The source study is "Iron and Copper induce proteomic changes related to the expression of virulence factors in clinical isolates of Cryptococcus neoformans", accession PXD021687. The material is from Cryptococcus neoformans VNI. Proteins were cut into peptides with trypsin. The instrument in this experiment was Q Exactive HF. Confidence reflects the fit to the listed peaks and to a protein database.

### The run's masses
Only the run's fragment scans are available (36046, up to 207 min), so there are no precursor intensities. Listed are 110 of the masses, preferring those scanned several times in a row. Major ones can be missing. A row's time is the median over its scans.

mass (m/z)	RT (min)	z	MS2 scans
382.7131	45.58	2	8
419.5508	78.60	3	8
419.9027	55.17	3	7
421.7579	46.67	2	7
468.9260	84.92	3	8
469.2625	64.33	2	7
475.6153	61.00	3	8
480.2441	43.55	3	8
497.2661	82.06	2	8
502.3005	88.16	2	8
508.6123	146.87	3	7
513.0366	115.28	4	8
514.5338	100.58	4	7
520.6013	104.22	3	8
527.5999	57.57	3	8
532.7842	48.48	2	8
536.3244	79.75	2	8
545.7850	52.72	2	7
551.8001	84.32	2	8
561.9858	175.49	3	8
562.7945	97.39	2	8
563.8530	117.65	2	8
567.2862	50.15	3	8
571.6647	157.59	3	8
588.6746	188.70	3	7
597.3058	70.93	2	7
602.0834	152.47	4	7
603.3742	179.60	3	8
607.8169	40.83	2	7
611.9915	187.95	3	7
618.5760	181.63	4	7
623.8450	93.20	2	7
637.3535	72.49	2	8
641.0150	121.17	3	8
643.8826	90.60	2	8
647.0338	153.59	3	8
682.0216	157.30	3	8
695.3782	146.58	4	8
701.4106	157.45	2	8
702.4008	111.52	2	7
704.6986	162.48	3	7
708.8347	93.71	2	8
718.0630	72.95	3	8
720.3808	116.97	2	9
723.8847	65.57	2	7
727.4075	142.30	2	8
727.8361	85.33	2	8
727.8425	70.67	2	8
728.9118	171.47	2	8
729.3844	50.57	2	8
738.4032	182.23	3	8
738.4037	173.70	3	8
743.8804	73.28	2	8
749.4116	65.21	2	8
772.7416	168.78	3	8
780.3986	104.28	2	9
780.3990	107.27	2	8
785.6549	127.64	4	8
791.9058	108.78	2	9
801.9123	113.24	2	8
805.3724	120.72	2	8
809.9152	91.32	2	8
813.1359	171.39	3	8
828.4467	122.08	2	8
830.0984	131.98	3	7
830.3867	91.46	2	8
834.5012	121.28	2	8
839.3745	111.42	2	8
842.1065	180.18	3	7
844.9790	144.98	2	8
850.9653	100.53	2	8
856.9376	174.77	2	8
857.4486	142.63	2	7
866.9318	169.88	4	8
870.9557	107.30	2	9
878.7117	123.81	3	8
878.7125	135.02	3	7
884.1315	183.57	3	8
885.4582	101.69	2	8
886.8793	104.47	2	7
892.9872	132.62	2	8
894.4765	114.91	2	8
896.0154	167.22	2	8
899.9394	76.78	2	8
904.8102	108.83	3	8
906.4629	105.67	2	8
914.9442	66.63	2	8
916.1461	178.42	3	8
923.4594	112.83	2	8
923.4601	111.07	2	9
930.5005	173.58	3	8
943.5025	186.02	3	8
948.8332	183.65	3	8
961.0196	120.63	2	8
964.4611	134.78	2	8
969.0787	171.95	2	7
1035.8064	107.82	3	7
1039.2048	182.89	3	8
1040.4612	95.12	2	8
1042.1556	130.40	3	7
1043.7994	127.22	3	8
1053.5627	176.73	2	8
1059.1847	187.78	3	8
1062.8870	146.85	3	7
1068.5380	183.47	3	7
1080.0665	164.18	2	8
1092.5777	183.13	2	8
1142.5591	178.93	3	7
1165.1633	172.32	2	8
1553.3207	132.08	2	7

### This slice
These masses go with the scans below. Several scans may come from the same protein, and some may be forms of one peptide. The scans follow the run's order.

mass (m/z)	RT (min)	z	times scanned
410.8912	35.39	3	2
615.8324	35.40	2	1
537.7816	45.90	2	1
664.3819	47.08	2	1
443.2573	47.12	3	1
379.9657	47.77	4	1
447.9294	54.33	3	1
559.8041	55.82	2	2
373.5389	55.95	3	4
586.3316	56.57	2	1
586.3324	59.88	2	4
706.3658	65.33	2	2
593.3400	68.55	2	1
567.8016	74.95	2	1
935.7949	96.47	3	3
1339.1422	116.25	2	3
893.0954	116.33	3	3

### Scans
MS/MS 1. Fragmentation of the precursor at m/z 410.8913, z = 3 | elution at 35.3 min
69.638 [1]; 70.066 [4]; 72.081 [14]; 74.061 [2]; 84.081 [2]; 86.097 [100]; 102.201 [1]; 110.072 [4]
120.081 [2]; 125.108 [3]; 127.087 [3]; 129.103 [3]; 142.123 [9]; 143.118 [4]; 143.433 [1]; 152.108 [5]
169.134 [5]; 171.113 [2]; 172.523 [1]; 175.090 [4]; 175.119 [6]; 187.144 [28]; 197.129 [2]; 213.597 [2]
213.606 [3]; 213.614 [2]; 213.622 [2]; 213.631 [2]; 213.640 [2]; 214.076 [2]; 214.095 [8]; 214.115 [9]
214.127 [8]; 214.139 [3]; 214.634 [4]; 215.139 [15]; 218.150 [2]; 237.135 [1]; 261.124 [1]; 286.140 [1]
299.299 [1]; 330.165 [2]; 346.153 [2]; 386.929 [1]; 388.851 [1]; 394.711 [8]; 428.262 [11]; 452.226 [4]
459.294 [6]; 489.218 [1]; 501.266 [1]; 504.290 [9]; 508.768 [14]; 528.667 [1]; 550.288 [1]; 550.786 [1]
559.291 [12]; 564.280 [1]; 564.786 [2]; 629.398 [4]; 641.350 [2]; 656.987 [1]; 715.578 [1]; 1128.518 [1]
Peak assignments:
74.061	T immonium
84.081	K-NH3 immonium
86.097	L/I immonium
110.072	H immonium
120.081	F immonium
175.119	y(1)
187.144	a(2)
197.129	b(2)-H2O
215.139	b(2)
330.165	int TLD
394.711	y(6)^2
452.226	y(7)^2
504.290	y(4)
508.768	y(8)^2
550.288	y(9)-H2O^2
550.786	y(9)-H2O^2 M+1
559.291	y(9)^2
641.350	y(5)
Suggested sequence: LTLDFHSNKR (99%)

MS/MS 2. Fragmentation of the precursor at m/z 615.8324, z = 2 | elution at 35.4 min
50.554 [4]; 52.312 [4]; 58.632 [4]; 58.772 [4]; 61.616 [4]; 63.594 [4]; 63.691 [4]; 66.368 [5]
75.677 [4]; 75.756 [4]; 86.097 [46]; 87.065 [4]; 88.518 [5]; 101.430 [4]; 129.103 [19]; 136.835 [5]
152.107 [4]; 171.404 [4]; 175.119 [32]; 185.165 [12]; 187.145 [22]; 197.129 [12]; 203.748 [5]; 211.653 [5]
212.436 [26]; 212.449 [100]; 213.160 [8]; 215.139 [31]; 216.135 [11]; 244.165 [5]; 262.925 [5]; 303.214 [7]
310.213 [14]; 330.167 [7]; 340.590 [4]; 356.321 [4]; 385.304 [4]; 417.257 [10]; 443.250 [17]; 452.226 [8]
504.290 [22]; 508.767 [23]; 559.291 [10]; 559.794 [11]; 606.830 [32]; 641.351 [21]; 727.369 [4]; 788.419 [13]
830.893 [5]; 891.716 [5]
Same neutral mass as scan 1, at another charge and at about the same time. Recurring here: scan 1's b(2), y(1), y(4), y(5), y(7)^2, y(8)^2 and y(9)^2.
Peak assignments:
86.097	L/I immonium
175.119	y(1)
187.145	a(2)
197.129	b(2)-H2O
215.139	b(2)
303.214	y(2)
310.213	b(3)-H2O
330.167	int TLD
417.257	y(3)
443.250	b(4)
452.226	y(7)^2
504.290	y(4)
508.767	y(8)^2
559.291	y(9)^2
559.794	y(9)^2 M+1
606.830	precursor-H2O^2
641.351	y(5)
788.419	y(6)
Suggested sequence: LTLDFHSNKR (99%)

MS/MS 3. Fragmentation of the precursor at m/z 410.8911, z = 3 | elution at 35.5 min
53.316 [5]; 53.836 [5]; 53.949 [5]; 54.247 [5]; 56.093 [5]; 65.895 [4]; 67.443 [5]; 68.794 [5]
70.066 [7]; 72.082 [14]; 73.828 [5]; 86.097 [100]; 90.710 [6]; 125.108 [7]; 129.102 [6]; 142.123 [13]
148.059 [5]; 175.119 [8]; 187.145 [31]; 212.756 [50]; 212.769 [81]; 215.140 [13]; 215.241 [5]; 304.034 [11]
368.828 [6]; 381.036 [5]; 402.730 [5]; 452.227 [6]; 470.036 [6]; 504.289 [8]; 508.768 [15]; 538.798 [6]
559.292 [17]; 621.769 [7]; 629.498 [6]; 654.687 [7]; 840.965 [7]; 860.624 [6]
Same precursor as scan 1 and at about the same time. The peaks in common include scan 1's b(2), y(1), y(4), y(7)^2, y(8)^2 and y(9)^2.
Peak assignments:
86.097	L/I immonium
175.119	y(1)
187.145	a(2)
215.140	b(2)
452.227	y(7)^2
504.289	y(4)
508.768	y(8)^2
559.292	y(9)^2
Suggested sequence: LTLDFHSNKR (99%)

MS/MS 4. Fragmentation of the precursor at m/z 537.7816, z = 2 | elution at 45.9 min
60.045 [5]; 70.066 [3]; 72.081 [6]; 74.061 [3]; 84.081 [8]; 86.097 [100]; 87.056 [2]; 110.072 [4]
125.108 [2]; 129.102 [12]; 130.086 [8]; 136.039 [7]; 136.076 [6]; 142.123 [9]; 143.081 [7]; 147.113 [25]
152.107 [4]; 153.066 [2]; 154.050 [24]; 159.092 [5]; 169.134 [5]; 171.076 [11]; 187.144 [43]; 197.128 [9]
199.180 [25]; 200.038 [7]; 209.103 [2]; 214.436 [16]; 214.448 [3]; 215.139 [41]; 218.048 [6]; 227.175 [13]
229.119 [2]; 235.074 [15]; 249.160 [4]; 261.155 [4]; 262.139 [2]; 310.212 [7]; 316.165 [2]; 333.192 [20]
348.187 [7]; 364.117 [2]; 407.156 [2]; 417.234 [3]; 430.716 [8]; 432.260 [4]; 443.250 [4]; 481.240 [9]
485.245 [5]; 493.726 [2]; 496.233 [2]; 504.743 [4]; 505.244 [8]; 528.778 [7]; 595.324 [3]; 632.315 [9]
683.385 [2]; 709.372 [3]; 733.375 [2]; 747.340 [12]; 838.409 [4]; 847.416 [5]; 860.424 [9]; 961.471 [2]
Relative to scan 2, this peptide measures about 156.10 Da lighter. Recurring here: that scan's b(2) and b(4). Shifted by that mass: that scan's y(2) to 147.113 (y(1) here), y(3) to 261.155 (y(2) here), y(4) to 348.187 (y(3) here), y(5) to 485.245 (y(4) here), y(6) to 632.315 (y(5) here).
Peak assignments:
60.045	S immonium
74.061	T immonium
84.081	K-NH3 immonium
86.097	L/I immonium
87.056	N immonium
110.072	H immonium
129.102	y(1)-H2O
130.086	y(1)-NH3
147.113	y(1)
187.144	a(2)
197.128	b(2)-H2O
215.139	b(2)
229.119	int LD
261.155	y(2)
310.212	b(3)-H2O
348.187	y(3)
430.716	y(7)^2
443.250	b(4)
481.240	y(8)^2
485.245	y(4)
528.778	precursor-H2O^2
632.315	y(5)
709.372	b(6)-H2O
747.340	y(6)
860.424	y(7)
961.471	y(8)
Suggested sequence: LTLDFHSNK (99%)
Likely also present: SM(+15.99)ENYVWK, 2+, precursor 536.74. Ions: b(2) 235.074, y(2) 333.192, b(3) 364.117, y(3) 432.260, y(4) 595.324, y(6) 838.409

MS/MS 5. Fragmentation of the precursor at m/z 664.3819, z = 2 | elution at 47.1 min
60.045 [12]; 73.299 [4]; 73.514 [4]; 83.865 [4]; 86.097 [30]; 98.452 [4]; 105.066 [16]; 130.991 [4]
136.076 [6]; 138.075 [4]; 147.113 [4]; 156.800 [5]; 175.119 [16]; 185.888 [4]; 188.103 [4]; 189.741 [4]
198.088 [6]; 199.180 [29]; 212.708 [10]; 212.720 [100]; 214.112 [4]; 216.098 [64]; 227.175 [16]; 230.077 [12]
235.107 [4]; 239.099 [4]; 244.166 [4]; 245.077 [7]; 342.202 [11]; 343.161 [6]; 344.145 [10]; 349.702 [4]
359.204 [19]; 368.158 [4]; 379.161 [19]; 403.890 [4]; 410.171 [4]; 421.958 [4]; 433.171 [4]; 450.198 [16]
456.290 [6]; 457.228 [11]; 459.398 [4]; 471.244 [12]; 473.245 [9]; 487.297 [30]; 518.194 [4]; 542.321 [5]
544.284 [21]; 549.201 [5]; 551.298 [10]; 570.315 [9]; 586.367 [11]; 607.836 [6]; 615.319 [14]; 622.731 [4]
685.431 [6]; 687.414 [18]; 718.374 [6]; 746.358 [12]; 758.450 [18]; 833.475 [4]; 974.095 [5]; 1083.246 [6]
Peak assignments:
60.045	S immonium
86.097	L/I immonium
175.119	y(1)
199.180	a(2)
227.175	b(2)
342.202	b(3)
344.145	int DEV
457.228	int LDEV
471.244	b(4)
487.297	y(4)
542.321	a(5)
551.298	y(10)^2
570.315	b(5)
586.367	y(5)
607.836	y(11)^2
687.414	y(6)
758.450	y(7)
Suggested sequence: ILDEVATVPSKR (99%)
Likely also present: SQYAMMAANPSR, 2+, precursor 663.80. Ions: b(2) 216.098, y(3) 359.204, b(3) 379.161, b(4) 450.198, y(4) 473.245, y(5) 544.284, y(6) 615.319, y(7) 746.358

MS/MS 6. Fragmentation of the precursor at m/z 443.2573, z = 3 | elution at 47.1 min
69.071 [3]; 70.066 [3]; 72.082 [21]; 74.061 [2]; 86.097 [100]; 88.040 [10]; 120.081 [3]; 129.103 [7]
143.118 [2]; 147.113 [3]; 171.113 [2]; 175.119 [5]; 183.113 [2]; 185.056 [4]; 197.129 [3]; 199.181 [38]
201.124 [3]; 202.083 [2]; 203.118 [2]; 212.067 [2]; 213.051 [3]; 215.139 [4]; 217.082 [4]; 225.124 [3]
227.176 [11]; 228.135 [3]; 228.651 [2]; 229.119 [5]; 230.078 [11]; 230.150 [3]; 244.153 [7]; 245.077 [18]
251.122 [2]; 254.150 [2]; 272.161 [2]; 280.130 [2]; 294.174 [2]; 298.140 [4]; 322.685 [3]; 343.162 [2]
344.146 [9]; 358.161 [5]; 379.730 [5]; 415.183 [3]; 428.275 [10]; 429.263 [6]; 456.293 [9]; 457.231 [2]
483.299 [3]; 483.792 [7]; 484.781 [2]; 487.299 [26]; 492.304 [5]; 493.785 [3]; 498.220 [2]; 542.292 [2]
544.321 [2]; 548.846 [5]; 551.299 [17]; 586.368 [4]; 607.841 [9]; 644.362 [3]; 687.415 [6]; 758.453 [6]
The same neutral mass as scan 5, at another charge and at about the same time. Shared peaks include scan 5's b(2), y(1), y(4), y(5), y(6), y(7), y(10)^2 and y(11)^2.
Peak assignments:
70.066	P immonium
72.082	V immonium
74.061	T immonium
86.097	L/I immonium
88.040	D immonium
143.118	int VA-CO
171.113	int VA
175.119	y(1)
183.113	int TV-H2O
197.129	int VP
199.181	a(2)
201.124	int TV
217.082	int DE-CO
227.176	b(2)
229.119	int LD
244.153	y(4)^2
245.077	int DE
254.150	int VAT-H2O
272.161	int VAT
344.146	int DEV
358.161	int LDE
379.730	y(7)^2
415.183	int DEVA
429.263	y(8)^2
457.231	int LDEV
484.781	y(9)-H2O^2
487.299	y(4)
493.785	y(9)^2
542.292	y(10)-H2O^2
551.299	y(10)^2
586.368	y(5)
607.841	y(11)^2
687.415	y(6)
758.453	y(7)
Suggested sequence: ILDEVATVPSKR (99%)

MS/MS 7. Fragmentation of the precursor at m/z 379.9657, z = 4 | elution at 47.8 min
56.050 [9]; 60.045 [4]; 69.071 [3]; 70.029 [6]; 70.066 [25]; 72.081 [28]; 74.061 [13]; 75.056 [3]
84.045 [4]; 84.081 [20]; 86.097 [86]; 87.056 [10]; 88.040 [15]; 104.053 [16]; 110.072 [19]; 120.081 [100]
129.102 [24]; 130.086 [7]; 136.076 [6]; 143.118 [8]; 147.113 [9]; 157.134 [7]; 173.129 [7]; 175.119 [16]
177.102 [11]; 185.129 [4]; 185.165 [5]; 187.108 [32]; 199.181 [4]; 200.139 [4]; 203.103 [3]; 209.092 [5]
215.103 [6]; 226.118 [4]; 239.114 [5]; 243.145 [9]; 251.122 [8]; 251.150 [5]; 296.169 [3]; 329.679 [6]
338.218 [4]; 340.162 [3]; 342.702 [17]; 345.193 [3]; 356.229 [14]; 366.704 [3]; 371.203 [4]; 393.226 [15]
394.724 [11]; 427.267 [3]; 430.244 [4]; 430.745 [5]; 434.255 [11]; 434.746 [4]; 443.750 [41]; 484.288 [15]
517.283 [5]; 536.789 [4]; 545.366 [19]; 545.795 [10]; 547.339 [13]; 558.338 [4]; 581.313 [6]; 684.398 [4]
Peak assignments:
74.061	T immonium
84.081	K-NH3 immonium
86.097	L/I immonium
87.056	a(1)
104.053	M immonium
110.072	H immonium
120.081	F immonium
157.134	int IA-CO
175.119	y(1)
185.129	int IA
203.103	int TT
226.118	b(2)-NH3
239.114	int TH
243.145	b(2)
251.150	int HL
296.169	y(7)^3
338.218	b(3)-H2O
340.162	int TTH
342.702	y(5)^2
345.193	y(8)^3
356.229	b(3)
366.704	b(7)^2
393.226	y(6)^2
427.267	b(4)
434.255	y(3)
434.746	y(7)-H2O^2
443.750	y(7)^2
484.288	b(5)
517.283	y(8)^2
536.789	y(9)-H2O^2
545.795	y(9)^2
547.339	y(4)
581.313	y(10)^2
684.398	y(5)
Suggested sequence: NKIAGFTTHLMKR (99%)

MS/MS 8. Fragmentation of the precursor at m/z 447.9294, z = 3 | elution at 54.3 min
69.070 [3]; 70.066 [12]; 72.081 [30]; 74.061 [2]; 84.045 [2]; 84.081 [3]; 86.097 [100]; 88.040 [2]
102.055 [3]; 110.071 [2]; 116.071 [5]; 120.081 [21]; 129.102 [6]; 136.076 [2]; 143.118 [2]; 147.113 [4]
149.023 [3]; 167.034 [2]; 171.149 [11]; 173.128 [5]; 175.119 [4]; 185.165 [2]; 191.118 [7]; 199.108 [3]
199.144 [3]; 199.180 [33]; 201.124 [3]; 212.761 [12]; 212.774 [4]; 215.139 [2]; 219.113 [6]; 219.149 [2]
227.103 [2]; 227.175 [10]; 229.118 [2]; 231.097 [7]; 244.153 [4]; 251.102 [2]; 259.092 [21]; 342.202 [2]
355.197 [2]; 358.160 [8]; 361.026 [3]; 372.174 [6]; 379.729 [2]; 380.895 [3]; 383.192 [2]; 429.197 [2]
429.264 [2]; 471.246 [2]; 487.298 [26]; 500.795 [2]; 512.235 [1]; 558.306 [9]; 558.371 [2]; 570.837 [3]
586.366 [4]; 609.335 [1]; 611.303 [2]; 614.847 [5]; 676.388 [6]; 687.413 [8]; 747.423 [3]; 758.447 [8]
Against scan 6, this peptide measures about 14.02 Da heavier. Recurring here: that scan's y(1), y(4), y(4)^2, y(5), y(6), y(7), y(7)^2 and y(8)^2. Moved by the same mass, divided by the ion's charge: scan 6's y(9)^2 to 500.795, y(10)^2 to 558.306, y(11)^2 to 614.847.
Peak assignments:
70.066	P immonium
72.081	V immonium
74.061	T immonium
84.081	K-NH3 immonium
86.097	L/I immonium
88.040	D immonium
173.128	int TV-CO
175.119	y(1)
199.180	a(2)
201.124	int TV
227.175	b(2)
229.118	int LD
231.097	int DE(+14.02)-CO
244.153	y(4)^2
259.092	int DE(+14.02)
342.202	b(3)
358.160	int DE(+14.02)V
372.174	int LDE(+14.02)
379.729	y(7)^2
429.197	int DE(+14.02)VA
429.264	y(8)^2
471.246	int LDE(+14.02)V
487.298	y(4)
500.795	y(9)^2
558.306	y(10)^2
586.366	y(5)
614.847	y(11)^2
687.413	y(6)
758.447	y(7)
Suggested sequence: ILDE(+14.02)VATVPSKR (90%)

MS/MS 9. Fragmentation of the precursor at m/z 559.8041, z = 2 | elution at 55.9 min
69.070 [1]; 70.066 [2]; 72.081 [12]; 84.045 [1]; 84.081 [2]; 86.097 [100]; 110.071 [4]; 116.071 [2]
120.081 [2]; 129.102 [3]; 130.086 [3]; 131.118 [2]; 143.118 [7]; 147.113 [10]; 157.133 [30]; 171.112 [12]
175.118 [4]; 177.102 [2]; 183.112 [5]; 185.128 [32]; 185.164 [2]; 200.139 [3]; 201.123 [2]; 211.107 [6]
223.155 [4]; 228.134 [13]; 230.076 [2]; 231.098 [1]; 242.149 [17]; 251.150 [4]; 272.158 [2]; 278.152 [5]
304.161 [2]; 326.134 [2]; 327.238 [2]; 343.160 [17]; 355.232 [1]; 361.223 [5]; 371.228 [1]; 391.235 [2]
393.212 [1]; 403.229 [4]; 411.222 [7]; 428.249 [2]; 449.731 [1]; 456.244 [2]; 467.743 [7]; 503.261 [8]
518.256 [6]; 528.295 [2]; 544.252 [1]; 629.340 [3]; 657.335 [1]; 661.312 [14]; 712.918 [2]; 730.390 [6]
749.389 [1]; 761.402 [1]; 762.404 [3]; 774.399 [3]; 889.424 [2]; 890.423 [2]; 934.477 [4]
Peak assignments:
84.081	K-NH3 immonium
86.097	L/I immonium
110.071	H immonium
120.081	F immonium
129.102	y(1)-H2O
130.086	y(1)-NH3
147.113	y(1)
157.133	a(2)
185.128	b(2)
223.155	int HL-CO
242.149	b(3)
251.150	int HL
278.152	y(2)
391.235	y(3)
467.743	y(8)^2
503.261	y(9)^2
528.295	y(4)
629.340	y(5)
730.390	y(6)
934.477	y(8)
Suggested sequence: IAGFTTHLMK (99%)

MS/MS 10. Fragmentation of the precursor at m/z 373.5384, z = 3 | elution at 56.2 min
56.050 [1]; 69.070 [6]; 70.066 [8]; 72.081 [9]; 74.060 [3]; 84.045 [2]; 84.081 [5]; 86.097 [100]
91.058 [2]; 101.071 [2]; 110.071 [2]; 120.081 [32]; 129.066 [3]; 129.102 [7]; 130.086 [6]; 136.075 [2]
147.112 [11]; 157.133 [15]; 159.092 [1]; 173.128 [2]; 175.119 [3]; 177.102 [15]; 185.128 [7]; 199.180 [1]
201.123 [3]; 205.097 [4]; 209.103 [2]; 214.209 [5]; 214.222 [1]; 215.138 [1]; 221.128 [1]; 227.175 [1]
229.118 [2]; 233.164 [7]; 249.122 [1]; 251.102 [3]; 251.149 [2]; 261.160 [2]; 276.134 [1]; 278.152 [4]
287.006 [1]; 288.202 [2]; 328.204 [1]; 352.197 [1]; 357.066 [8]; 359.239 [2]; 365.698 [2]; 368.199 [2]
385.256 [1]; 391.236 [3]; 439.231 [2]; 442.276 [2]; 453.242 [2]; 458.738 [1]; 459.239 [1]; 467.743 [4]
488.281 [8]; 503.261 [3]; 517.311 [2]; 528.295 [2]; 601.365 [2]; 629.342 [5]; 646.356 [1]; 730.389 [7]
Same neutral mass as scan 9, at another charge and at about the same time. Shared peaks include scan 9's y(1), y(2), y(3), y(4), y(5), y(6), y(8)^2 and y(9)^2.
Peak assignments:
74.060	y(1)^2
84.081	K-NH3 immonium
86.097	L/I immonium
101.071	int AG-CO
110.071	H immonium
120.081	F immonium
129.066	int AG
129.102	y(1)-H2O
130.086	y(1)-NH3
147.112	y(1)
157.133	a(2)
177.102	int GF-CO
185.128	b(2)
205.097	int GF
221.128	int FT-CO
249.122	int FT
251.149	int HL
276.134	int AGF
278.152	y(2)
352.197	int THL
365.698	y(6)^2
391.236	y(3)
439.231	y(7)^2
453.242	int TTHL
458.738	y(8)-H2O^2
459.239	y(8)-H2O^2 M+1
467.743	y(8)^2
503.261	y(9)^2
528.295	y(4)
629.342	y(5)
730.389	y(6)
Suggested sequence: IAGFTTHLMK (99%)

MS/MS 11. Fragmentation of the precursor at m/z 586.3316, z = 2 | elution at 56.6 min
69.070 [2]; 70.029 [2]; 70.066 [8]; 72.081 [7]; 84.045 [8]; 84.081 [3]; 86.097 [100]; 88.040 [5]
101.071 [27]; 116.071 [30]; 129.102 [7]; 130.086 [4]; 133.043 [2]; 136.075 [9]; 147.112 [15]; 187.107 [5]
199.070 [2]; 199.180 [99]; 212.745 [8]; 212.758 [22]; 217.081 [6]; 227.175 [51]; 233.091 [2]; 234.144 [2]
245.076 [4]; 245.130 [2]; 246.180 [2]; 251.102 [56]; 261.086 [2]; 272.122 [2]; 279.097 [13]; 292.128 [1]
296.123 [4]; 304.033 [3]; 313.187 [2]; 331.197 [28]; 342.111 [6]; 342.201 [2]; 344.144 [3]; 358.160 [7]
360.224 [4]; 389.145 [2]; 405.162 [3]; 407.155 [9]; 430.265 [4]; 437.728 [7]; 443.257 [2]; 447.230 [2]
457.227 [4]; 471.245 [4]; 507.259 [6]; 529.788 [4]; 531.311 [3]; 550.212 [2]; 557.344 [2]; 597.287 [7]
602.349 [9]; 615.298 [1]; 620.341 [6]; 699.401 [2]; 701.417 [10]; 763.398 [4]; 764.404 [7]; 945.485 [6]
Against scan 5, this peptide measures about 156.10 Da lighter. Recurring here: scan 5's b(2), b(3) and b(4). Moved by the same mass, divided by the ion's charge: that scan's y(4) to 331.197 (y(3) here), y(5) to 430.265 (y(4) here), y(6) to 531.311 (y(5) here), y(7) to 602.349 (y(6) here), y(11)^2 to 529.788 (y(10)^2 here).
Peak assignments:
70.066	P immonium
72.081	V immonium
84.045	E-H2O immonium
84.081	K-NH3 immonium
86.097	L/I immonium
88.040	D immonium
129.102	y(1)-H2O
130.086	y(1)-NH3
147.112	y(1)
199.180	a(2)
217.081	int DE-CO
227.175	b(2)
234.144	y(2)
245.076	int DE
313.187	y(3)-H2O
331.197	y(3)
342.201	b(3)
344.144	int DEV
358.160	int LDE
430.265	y(4)
457.227	int LDEV
471.245	b(4)
529.788	y(10)^2
531.311	y(5)
602.349	y(6)
701.417	y(7)
945.485	y(9)
Suggested sequence: ILDEVATVPSK (99%)

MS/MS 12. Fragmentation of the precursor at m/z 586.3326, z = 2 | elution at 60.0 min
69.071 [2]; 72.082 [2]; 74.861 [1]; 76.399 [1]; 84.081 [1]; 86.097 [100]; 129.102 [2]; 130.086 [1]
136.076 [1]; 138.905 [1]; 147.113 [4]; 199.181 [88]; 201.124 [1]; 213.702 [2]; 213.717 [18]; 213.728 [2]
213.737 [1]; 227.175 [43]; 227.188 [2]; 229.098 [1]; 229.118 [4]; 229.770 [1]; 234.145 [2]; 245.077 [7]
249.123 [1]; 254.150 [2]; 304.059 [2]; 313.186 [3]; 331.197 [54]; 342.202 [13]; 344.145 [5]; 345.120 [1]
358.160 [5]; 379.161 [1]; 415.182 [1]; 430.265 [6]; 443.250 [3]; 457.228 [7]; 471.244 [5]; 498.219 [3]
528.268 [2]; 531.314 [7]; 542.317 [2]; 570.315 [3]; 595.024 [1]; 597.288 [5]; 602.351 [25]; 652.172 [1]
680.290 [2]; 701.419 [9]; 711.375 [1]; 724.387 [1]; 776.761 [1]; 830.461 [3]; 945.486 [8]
Same precursor as scan 11, but 3 min later. Shared peaks include that scan's y(1), y(2), y(3), y(4), y(5), y(6), y(7) and y(9).
Peak assignments:
72.082	V immonium
84.081	K-NH3 immonium
86.097	L/I immonium
129.102	y(1)-H2O
130.086	y(1)-NH3
147.113	y(1)
199.181	a(2)
201.124	int TV
227.175	b(2)
229.118	int LD
234.145	y(2)
245.077	int DE
313.186	y(3)-H2O
331.197	y(3)
342.202	b(3)
344.145	int DEV
358.160	int LDE
415.182	int DEVA
430.265	y(4)
443.250	a(4)
457.228	int LDEV
471.244	b(4)
531.314	y(5)
542.317	a(5)
570.315	b(5)
602.351	y(6)
701.419	y(7)
724.387	b(7)-H2O
830.461	y(8)
945.486	y(9)
Suggested sequence: ILDEVATVPSK (99%)

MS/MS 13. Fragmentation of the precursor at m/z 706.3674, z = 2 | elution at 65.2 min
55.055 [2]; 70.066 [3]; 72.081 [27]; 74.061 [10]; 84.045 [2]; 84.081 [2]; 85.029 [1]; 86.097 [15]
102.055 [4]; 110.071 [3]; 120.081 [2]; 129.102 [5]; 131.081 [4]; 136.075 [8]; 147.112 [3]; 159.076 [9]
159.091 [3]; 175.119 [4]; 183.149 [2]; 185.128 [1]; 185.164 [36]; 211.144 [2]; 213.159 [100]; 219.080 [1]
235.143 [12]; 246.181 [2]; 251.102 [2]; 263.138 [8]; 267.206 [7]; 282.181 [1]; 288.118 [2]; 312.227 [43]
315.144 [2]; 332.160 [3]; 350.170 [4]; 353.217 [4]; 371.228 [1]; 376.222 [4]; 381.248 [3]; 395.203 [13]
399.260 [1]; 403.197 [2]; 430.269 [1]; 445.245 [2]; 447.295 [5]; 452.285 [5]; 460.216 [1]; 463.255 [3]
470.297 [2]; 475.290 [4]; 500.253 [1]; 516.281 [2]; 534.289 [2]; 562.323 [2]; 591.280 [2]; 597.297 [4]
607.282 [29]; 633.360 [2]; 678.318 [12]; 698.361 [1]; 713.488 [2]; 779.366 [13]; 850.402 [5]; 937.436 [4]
Peak assignments:
70.066	P immonium
72.081	V immonium
74.061	T immonium
86.097	L/I immonium
131.081	int SA-CO
136.075	Y immonium
159.076	int SA
175.119	y(1)
185.164	a(2)
213.159	b(2)
235.143	int VY-CO
251.102	int YS
263.138	int VY
312.227	b(3)
332.160	int VYS-H2O
350.170	int VYS
376.222	int LVY
395.203	y(3)
447.295	a(4)
460.216	y(9)-H2O^2
463.255	int LVYS
475.290	b(4)
562.323	b(5)
591.280	y(11)-H2O^2
607.282	y(5)
633.360	b(6)
678.318	y(6)
779.366	y(7)
850.402	y(8)
937.436	y(9)
Suggested sequence: VLVYSATAPDGYR (99%)

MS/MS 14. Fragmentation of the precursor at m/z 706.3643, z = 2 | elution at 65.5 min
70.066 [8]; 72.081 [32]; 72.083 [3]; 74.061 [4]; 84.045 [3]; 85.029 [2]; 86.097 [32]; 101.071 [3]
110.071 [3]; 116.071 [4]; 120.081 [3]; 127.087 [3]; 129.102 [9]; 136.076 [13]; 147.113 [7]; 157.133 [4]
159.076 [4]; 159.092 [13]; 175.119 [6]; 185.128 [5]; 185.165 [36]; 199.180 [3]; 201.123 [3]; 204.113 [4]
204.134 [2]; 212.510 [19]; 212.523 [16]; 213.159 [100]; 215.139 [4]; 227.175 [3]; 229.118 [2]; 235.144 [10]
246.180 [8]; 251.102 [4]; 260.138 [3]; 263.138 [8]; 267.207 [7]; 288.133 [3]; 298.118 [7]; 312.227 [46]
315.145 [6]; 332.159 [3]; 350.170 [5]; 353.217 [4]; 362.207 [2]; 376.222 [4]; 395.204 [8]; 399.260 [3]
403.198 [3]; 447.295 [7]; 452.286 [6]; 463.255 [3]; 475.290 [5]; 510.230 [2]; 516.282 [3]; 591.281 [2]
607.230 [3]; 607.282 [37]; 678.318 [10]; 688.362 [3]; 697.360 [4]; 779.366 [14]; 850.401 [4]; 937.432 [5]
Same precursor as scan 13 and at about the same time. Recurring here: scan 13's b(4), y(1), y(3), y(5), y(6), y(7), y(8) and y(9).
Peak assignments:
70.066	P immonium
72.081	V immonium
74.061	T immonium
86.097	L/I immonium
136.076	Y immonium
159.076	int SA
175.119	y(1)
185.165	a(2)
213.159	b(2)
235.144	int VY-CO
251.102	int YS
263.138	int VY
312.227	b(3)
332.159	int VYS-H2O
350.170	int VYS
376.222	int LVY
395.204	y(3)
447.295	a(4)
463.255	int LVYS
475.290	b(4)
510.230	y(4)
591.281	y(11)-H2O^2
607.282	y(5)
678.318	y(6)
697.360	precursor-H2O^2
779.366	y(7)
850.401	y(8)
937.432	y(9)
Suggested sequence: VLVYSATAPDGYR (99%)

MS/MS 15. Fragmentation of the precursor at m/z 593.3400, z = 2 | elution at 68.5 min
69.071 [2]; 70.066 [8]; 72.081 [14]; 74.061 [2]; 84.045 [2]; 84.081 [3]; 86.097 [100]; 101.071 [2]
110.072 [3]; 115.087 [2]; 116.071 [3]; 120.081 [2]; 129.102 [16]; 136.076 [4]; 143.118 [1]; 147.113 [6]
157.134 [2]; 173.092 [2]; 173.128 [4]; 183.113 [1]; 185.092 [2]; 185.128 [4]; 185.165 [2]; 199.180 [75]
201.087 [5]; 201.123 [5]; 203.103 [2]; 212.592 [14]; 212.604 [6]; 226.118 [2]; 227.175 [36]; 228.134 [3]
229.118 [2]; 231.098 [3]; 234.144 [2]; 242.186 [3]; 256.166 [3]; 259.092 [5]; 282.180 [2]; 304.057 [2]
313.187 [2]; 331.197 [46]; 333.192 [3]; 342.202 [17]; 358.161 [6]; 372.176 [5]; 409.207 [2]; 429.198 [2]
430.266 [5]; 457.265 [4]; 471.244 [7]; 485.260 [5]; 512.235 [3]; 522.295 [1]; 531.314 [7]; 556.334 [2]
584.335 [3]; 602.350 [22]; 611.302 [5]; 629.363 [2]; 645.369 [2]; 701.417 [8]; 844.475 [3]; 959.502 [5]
Relative to scan 12, this peptide measures about 14.01 Da heavier. Recurring here: scan 12's b(3), y(1), y(2), y(3), y(4), y(5), y(6) and y(7). Shifted by that mass: that scan's b(4) to 485.260, y(8) to 844.475, y(9) to 959.502.
Peak assignments:
70.066	P immonium
72.081	V immonium
74.061	T immonium
84.081	K-NH3 immonium
86.097	L/I immonium
129.102	y(1)-H2O
147.113	y(1)
173.092	int AT
173.128	int TV-CO
183.113	int TV-H2O
185.092	int PS
199.180	a(2)
201.123	int TV
227.175	b(2)
229.118	int LD
231.098	int DE(+14.02)-CO
234.144	y(2)
259.092	int DE(+14.02)
313.187	y(3)-H2O
331.197	y(3)
342.202	b(3)
358.161	int DE(+14.02)V
372.176	int LDE(+14.02)
429.198	int DE(+14.02)VA
430.266	y(4)
457.265	a(4)
471.244	int LDE(+14.02)V
485.260	b(4)
531.314	y(5)
602.350	y(6)
701.417	y(7)
844.475	y(8)
959.502	y(9)
Suggested sequence: ILDE(+14.02)VATVPSK (90%)

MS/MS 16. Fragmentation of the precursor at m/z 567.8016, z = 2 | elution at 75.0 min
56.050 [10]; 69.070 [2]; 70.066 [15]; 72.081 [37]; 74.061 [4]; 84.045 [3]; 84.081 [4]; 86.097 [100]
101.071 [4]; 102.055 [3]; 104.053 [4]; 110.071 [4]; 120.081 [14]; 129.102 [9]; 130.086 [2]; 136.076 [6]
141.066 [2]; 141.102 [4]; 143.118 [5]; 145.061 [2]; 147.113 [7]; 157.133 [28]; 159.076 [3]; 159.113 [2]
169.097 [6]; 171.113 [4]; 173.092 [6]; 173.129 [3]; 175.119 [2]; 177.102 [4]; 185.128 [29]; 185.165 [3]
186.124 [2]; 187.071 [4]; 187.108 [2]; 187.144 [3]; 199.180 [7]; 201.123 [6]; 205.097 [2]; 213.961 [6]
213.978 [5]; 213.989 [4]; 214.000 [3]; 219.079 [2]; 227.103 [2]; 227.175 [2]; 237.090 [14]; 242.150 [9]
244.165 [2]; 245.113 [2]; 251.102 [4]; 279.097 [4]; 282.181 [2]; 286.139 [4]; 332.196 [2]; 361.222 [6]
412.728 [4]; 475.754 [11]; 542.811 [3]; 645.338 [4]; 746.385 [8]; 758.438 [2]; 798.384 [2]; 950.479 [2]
Compared with scan 9, this peptide measures about 16.00 Da heavier. The peaks in common include scan 9's b(2), b(3) and y(1). Moved by the same mass: scan 9's y(5) to 645.338, y(6) to 746.385, y(8) to 950.479.
Peak assignments:
74.061	T immonium
84.081	K-NH3 immonium
86.097	L/I immonium
104.053	M immonium
110.071	H immonium
120.081	F immonium
129.102	y(1)-H2O
130.086	y(1)-NH3
147.113	y(1)
157.133	a(2)
177.102	int GF-CO
185.128	b(2)
205.097	int GF
242.150	b(3)
645.338	y(5)
746.385	y(6)
950.479	y(8)
Suggested sequence: IAGFTTHLM(+15.99)K (98%)

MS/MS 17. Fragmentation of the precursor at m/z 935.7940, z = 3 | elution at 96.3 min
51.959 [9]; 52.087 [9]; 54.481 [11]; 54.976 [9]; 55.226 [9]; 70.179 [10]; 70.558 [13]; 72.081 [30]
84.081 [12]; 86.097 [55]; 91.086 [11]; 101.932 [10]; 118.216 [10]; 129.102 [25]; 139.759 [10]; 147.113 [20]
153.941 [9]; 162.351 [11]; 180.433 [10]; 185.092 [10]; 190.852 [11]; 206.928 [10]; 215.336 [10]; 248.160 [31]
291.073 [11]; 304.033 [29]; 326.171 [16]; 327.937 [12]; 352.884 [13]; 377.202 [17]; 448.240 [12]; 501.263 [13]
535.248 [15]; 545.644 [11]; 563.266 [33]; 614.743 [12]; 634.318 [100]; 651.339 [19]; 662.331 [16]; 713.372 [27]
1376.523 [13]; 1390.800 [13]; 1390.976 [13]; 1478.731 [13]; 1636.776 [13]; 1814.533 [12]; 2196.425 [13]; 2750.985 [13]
Peak assignments:
72.081	V immonium
84.081	K-NH3 immonium
86.097	L/I immonium
129.102	y(1)-H2O
147.113	y(1)
185.092	int SP
248.160	y(2)
326.171	int VPE
377.202	y(3)
448.240	y(4)
501.263	y(9)^2
535.248	b(4)
563.266	y(5)
634.318	b(5)
651.339	b(12)^2
662.331	y(6)
Suggested sequence: KDQYVPEVSALAASEESPLEVDAETK (90%)

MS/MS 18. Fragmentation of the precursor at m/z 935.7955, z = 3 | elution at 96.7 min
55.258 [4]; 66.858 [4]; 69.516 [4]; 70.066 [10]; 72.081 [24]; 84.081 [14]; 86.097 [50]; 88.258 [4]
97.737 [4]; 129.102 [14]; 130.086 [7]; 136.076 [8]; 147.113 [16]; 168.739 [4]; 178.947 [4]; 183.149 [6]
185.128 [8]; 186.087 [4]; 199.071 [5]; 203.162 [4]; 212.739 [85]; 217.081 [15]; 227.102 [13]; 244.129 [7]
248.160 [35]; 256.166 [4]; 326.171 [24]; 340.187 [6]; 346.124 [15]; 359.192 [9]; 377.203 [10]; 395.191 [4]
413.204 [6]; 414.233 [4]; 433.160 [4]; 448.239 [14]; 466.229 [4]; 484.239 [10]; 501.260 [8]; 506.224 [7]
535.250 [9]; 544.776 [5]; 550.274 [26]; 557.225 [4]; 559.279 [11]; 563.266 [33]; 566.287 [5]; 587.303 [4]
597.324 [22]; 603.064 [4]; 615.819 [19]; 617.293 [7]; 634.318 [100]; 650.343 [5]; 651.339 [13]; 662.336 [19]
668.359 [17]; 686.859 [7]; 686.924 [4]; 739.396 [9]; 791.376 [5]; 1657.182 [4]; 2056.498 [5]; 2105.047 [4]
The same precursor as scan 17 and at about the same time. Shared peaks include scan 17's b(12)^2, y(1), y(2), y(3), y(4), y(5), y(6) and y(9)^2.
Peak assignments:
70.066	P immonium
72.081	V immonium
84.081	K-NH3 immonium
86.097	L/I immonium
129.102	y(1)-H2O
130.086	y(1)-NH3
136.076	Y immonium
147.113	y(1)
185.128	int AL
199.071	int SE-H2O
217.081	int SE
227.102	b(2)-NH3
244.129	b(2)
248.160	y(2)
256.166	int ALA
326.171	int VPE
340.187	int PLE
346.124	int SEE
359.192	y(3)-H2O
377.203	y(3)
413.204	int PEVS
448.239	y(4)
484.239	int PEVSA
501.260	y(9)^2
506.224	int DQYV
535.250	b(4)
544.776	y(10)^2
550.274	b(10)-H2O^2
559.279	b(10)^2
563.266	y(5)
597.324	int PEVSAL
615.819	b(11)^2
617.293	b(5)-NH3
634.318	b(5)
651.339	b(12)^2
662.336	y(6)
686.859	b(13)^2
791.376	y(7)
Suggested sequence: KDQYVPEVSALAASEESPLEVDAETK (99%)

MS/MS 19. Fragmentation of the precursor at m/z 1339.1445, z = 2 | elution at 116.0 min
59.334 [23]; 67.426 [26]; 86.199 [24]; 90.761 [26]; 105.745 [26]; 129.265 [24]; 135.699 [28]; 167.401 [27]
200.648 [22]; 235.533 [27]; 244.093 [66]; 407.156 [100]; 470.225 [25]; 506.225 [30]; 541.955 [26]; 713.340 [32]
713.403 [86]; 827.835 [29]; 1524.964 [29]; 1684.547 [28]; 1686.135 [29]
Peak assignments:
244.093	b(2)
407.156	b(3)
506.225	b(4)
Suggested sequence: DQYVPEVSALAASEESPLEVDAETK (60%)

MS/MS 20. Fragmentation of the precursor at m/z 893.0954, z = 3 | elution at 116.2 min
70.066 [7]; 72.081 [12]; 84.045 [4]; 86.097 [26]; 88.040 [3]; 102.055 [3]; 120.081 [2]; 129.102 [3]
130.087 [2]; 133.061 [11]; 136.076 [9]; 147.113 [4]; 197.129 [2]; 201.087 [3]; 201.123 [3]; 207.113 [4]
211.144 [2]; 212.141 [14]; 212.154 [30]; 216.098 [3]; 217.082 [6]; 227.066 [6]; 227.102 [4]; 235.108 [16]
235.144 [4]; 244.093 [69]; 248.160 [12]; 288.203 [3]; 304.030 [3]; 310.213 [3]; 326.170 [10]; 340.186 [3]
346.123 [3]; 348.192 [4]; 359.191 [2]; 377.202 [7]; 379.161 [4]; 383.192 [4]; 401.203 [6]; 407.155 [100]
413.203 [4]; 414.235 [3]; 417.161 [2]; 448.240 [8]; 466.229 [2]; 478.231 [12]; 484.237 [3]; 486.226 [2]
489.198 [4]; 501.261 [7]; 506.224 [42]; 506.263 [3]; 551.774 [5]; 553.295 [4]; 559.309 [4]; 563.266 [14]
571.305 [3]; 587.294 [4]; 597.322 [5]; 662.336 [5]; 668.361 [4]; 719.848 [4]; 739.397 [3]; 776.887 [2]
Relative to scan 17, the neutral mass is about 128.10 Da lighter. Recurring here: scan 17's y(1), y(2), y(3), y(4), y(5), y(6) and y(9)^2. Shifted by that mass: that scan's b(4) to 407.155 (b(3) here), b(5) to 506.224 (b(4) here).
Peak assignments:
70.066	P immonium
72.081	V immonium
84.045	E-H2O immonium
86.097	L/I immonium
88.040	a(1)
102.055	E immonium
129.102	y(1)-H2O
130.087	y(1)-NH3
136.076	Y immonium
147.113	y(1)
197.129	int VP
201.087	int AE
211.144	int PL
216.098	a(2)
217.082	int SE
227.066	b(2)-NH3
227.102	int PE
244.093	b(2)
248.160	y(2)
326.170	int VPE
340.186	int PLE
346.123	int SEE
359.191	y(3)-H2O
377.202	y(3)
379.161	a(3)
407.155	b(3)
413.203	int PEVS
417.161	int ASEE
448.240	y(4)
478.231	a(4)
484.237	int PEVSA
489.198	b(4)-NH3
501.261	y(9)^2
506.224	b(4)
563.266	y(5)
597.322	int PEVSAL
662.336	y(6)
Suggested sequence: DQYVPEVSALAASEESPLEVDAETK (90%)

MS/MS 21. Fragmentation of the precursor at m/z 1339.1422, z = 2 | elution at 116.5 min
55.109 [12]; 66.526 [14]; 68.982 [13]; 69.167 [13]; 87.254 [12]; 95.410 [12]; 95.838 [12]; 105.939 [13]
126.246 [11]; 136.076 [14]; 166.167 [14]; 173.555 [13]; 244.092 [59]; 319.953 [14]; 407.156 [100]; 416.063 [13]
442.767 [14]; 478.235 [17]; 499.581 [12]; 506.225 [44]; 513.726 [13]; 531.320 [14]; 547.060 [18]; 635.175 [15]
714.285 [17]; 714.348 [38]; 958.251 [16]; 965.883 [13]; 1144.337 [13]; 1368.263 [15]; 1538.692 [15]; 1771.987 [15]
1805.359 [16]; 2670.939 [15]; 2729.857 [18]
The same neutral mass as scan 20, in a different charge state and at about the same time. Shared peaks include scan 20's b(2), b(3) and b(4).
Peak assignments:
136.076	Y immonium
244.092	b(2)
407.156	b(3)
506.225	b(4)
Suggested sequence: DQYVPEVSALAASEESPLEVDAETK (60%)

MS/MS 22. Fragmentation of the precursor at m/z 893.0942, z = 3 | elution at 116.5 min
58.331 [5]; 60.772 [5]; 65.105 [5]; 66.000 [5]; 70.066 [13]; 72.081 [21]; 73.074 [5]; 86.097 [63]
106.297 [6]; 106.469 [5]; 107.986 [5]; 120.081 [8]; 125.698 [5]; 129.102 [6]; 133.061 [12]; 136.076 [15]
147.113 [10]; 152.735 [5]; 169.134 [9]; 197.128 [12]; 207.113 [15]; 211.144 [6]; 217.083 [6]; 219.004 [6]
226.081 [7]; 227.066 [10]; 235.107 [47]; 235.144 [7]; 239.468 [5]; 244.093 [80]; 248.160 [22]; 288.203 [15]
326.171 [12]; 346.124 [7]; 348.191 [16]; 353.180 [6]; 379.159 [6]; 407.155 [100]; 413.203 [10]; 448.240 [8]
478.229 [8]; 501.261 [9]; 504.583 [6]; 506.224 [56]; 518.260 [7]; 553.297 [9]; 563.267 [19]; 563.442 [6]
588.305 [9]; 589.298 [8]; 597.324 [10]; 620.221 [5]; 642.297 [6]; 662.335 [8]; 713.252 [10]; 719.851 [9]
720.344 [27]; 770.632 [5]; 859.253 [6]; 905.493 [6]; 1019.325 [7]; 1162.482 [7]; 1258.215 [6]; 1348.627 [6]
The same precursor as scan 20 and at about the same time. Shared peaks include that scan's b(3), b(4), y(1), y(2), y(4), y(5), y(6) and y(9)^2.
Peak assignments:
70.066	P immonium
72.081	V immonium
86.097	L/I immonium
129.102	y(1)-H2O
136.076	Y immonium
147.113	y(1)
169.134	int VP-CO
197.128	int VP
211.144	int PL
217.083	int SE
226.081	b(2)-H2O
227.066	b(2)-NH3
244.093	b(2)
248.160	y(2)
326.171	int VPE
346.124	int SEE
379.159	a(3)
407.155	b(3)
413.203	int PEVS
448.240	y(4)
478.229	a(4)
501.261	y(9)^2
506.224	b(4)
563.267	y(5)
597.324	int PEVSAL
662.335	y(6)
Suggested sequence: DQYVPEVSALAASEESPLEVDAETK (90%)

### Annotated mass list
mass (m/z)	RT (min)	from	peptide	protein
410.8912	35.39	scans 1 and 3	LTLDFHSNKR	Small subunit ribosomal protein S17 (J9VTE3)
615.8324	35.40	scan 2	LTLDFHSNKR	Small subunit ribosomal protein S17 (J9VTE3)
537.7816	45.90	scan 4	LTLDFHSNK	Small subunit ribosomal protein S17 (J9VTE3)
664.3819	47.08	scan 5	ILDEVATVPSKR	Small subunit ribosomal protein S17 (J9VTE3)
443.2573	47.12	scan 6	ILDEVATVPSKR	Small subunit ribosomal protein S17 (J9VTE3)
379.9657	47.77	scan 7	NKIAGFTTHLMKR	Small subunit ribosomal protein S17 (J9VTE3)
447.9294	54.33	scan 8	ILDE(+14.02)VATVPSKR	Small subunit ribosomal protein S17 (J9VTE3)
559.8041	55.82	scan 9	IAGFTTHLMK	Small subunit ribosomal protein S17 (J9VTE3)
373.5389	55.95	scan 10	IAGFTTHLMK	Small subunit ribosomal protein S17 (J9VTE3)
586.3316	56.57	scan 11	ILDEVATVPSK	Small subunit ribosomal protein S17 (J9VTE3)
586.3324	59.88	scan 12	ILDEVATVPSK	Small subunit ribosomal protein S17 (J9VTE3)
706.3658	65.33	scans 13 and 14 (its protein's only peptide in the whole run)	VLVYSATAPDGYR	Glycosyl-hydrolase (J9VRE4) (rests on one peptide)
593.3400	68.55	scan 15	ILDE(+14.02)VATVPSK	Small subunit ribosomal protein S17 (J9VTE3)
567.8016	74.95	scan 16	IAGFTTHLM(+15.99)K	Small subunit ribosomal protein S17 (J9VTE3)
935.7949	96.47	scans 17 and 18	KDQYVPEVSALAASEESPLEVDAETK	Small subunit ribosomal protein S17 (J9VTE3)
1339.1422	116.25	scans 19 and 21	DQYVPEVSALAASEESPLEVDAETK (uncertain)	Small subunit ribosomal protein S17 (J9VTE3), if the peptide is right
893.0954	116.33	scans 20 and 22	DQYVPEVSALAASEESPLEVDAETK	Small subunit ribosomal protein S17 (J9VTE3)

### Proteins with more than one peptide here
- Scans 1, 2, 3, 4, 5, 6, 7, 8, 9, 10, 11, 12, 15, 16, 17, 18, 20 and 22: 8 peptides of Small subunit ribosomal protein S17 (CNAG_01170, J9VTE3). These scans cover residues 24-45, 48-60 and 81-106 of its 143 residues. Scans 19 and 21 may belong here too.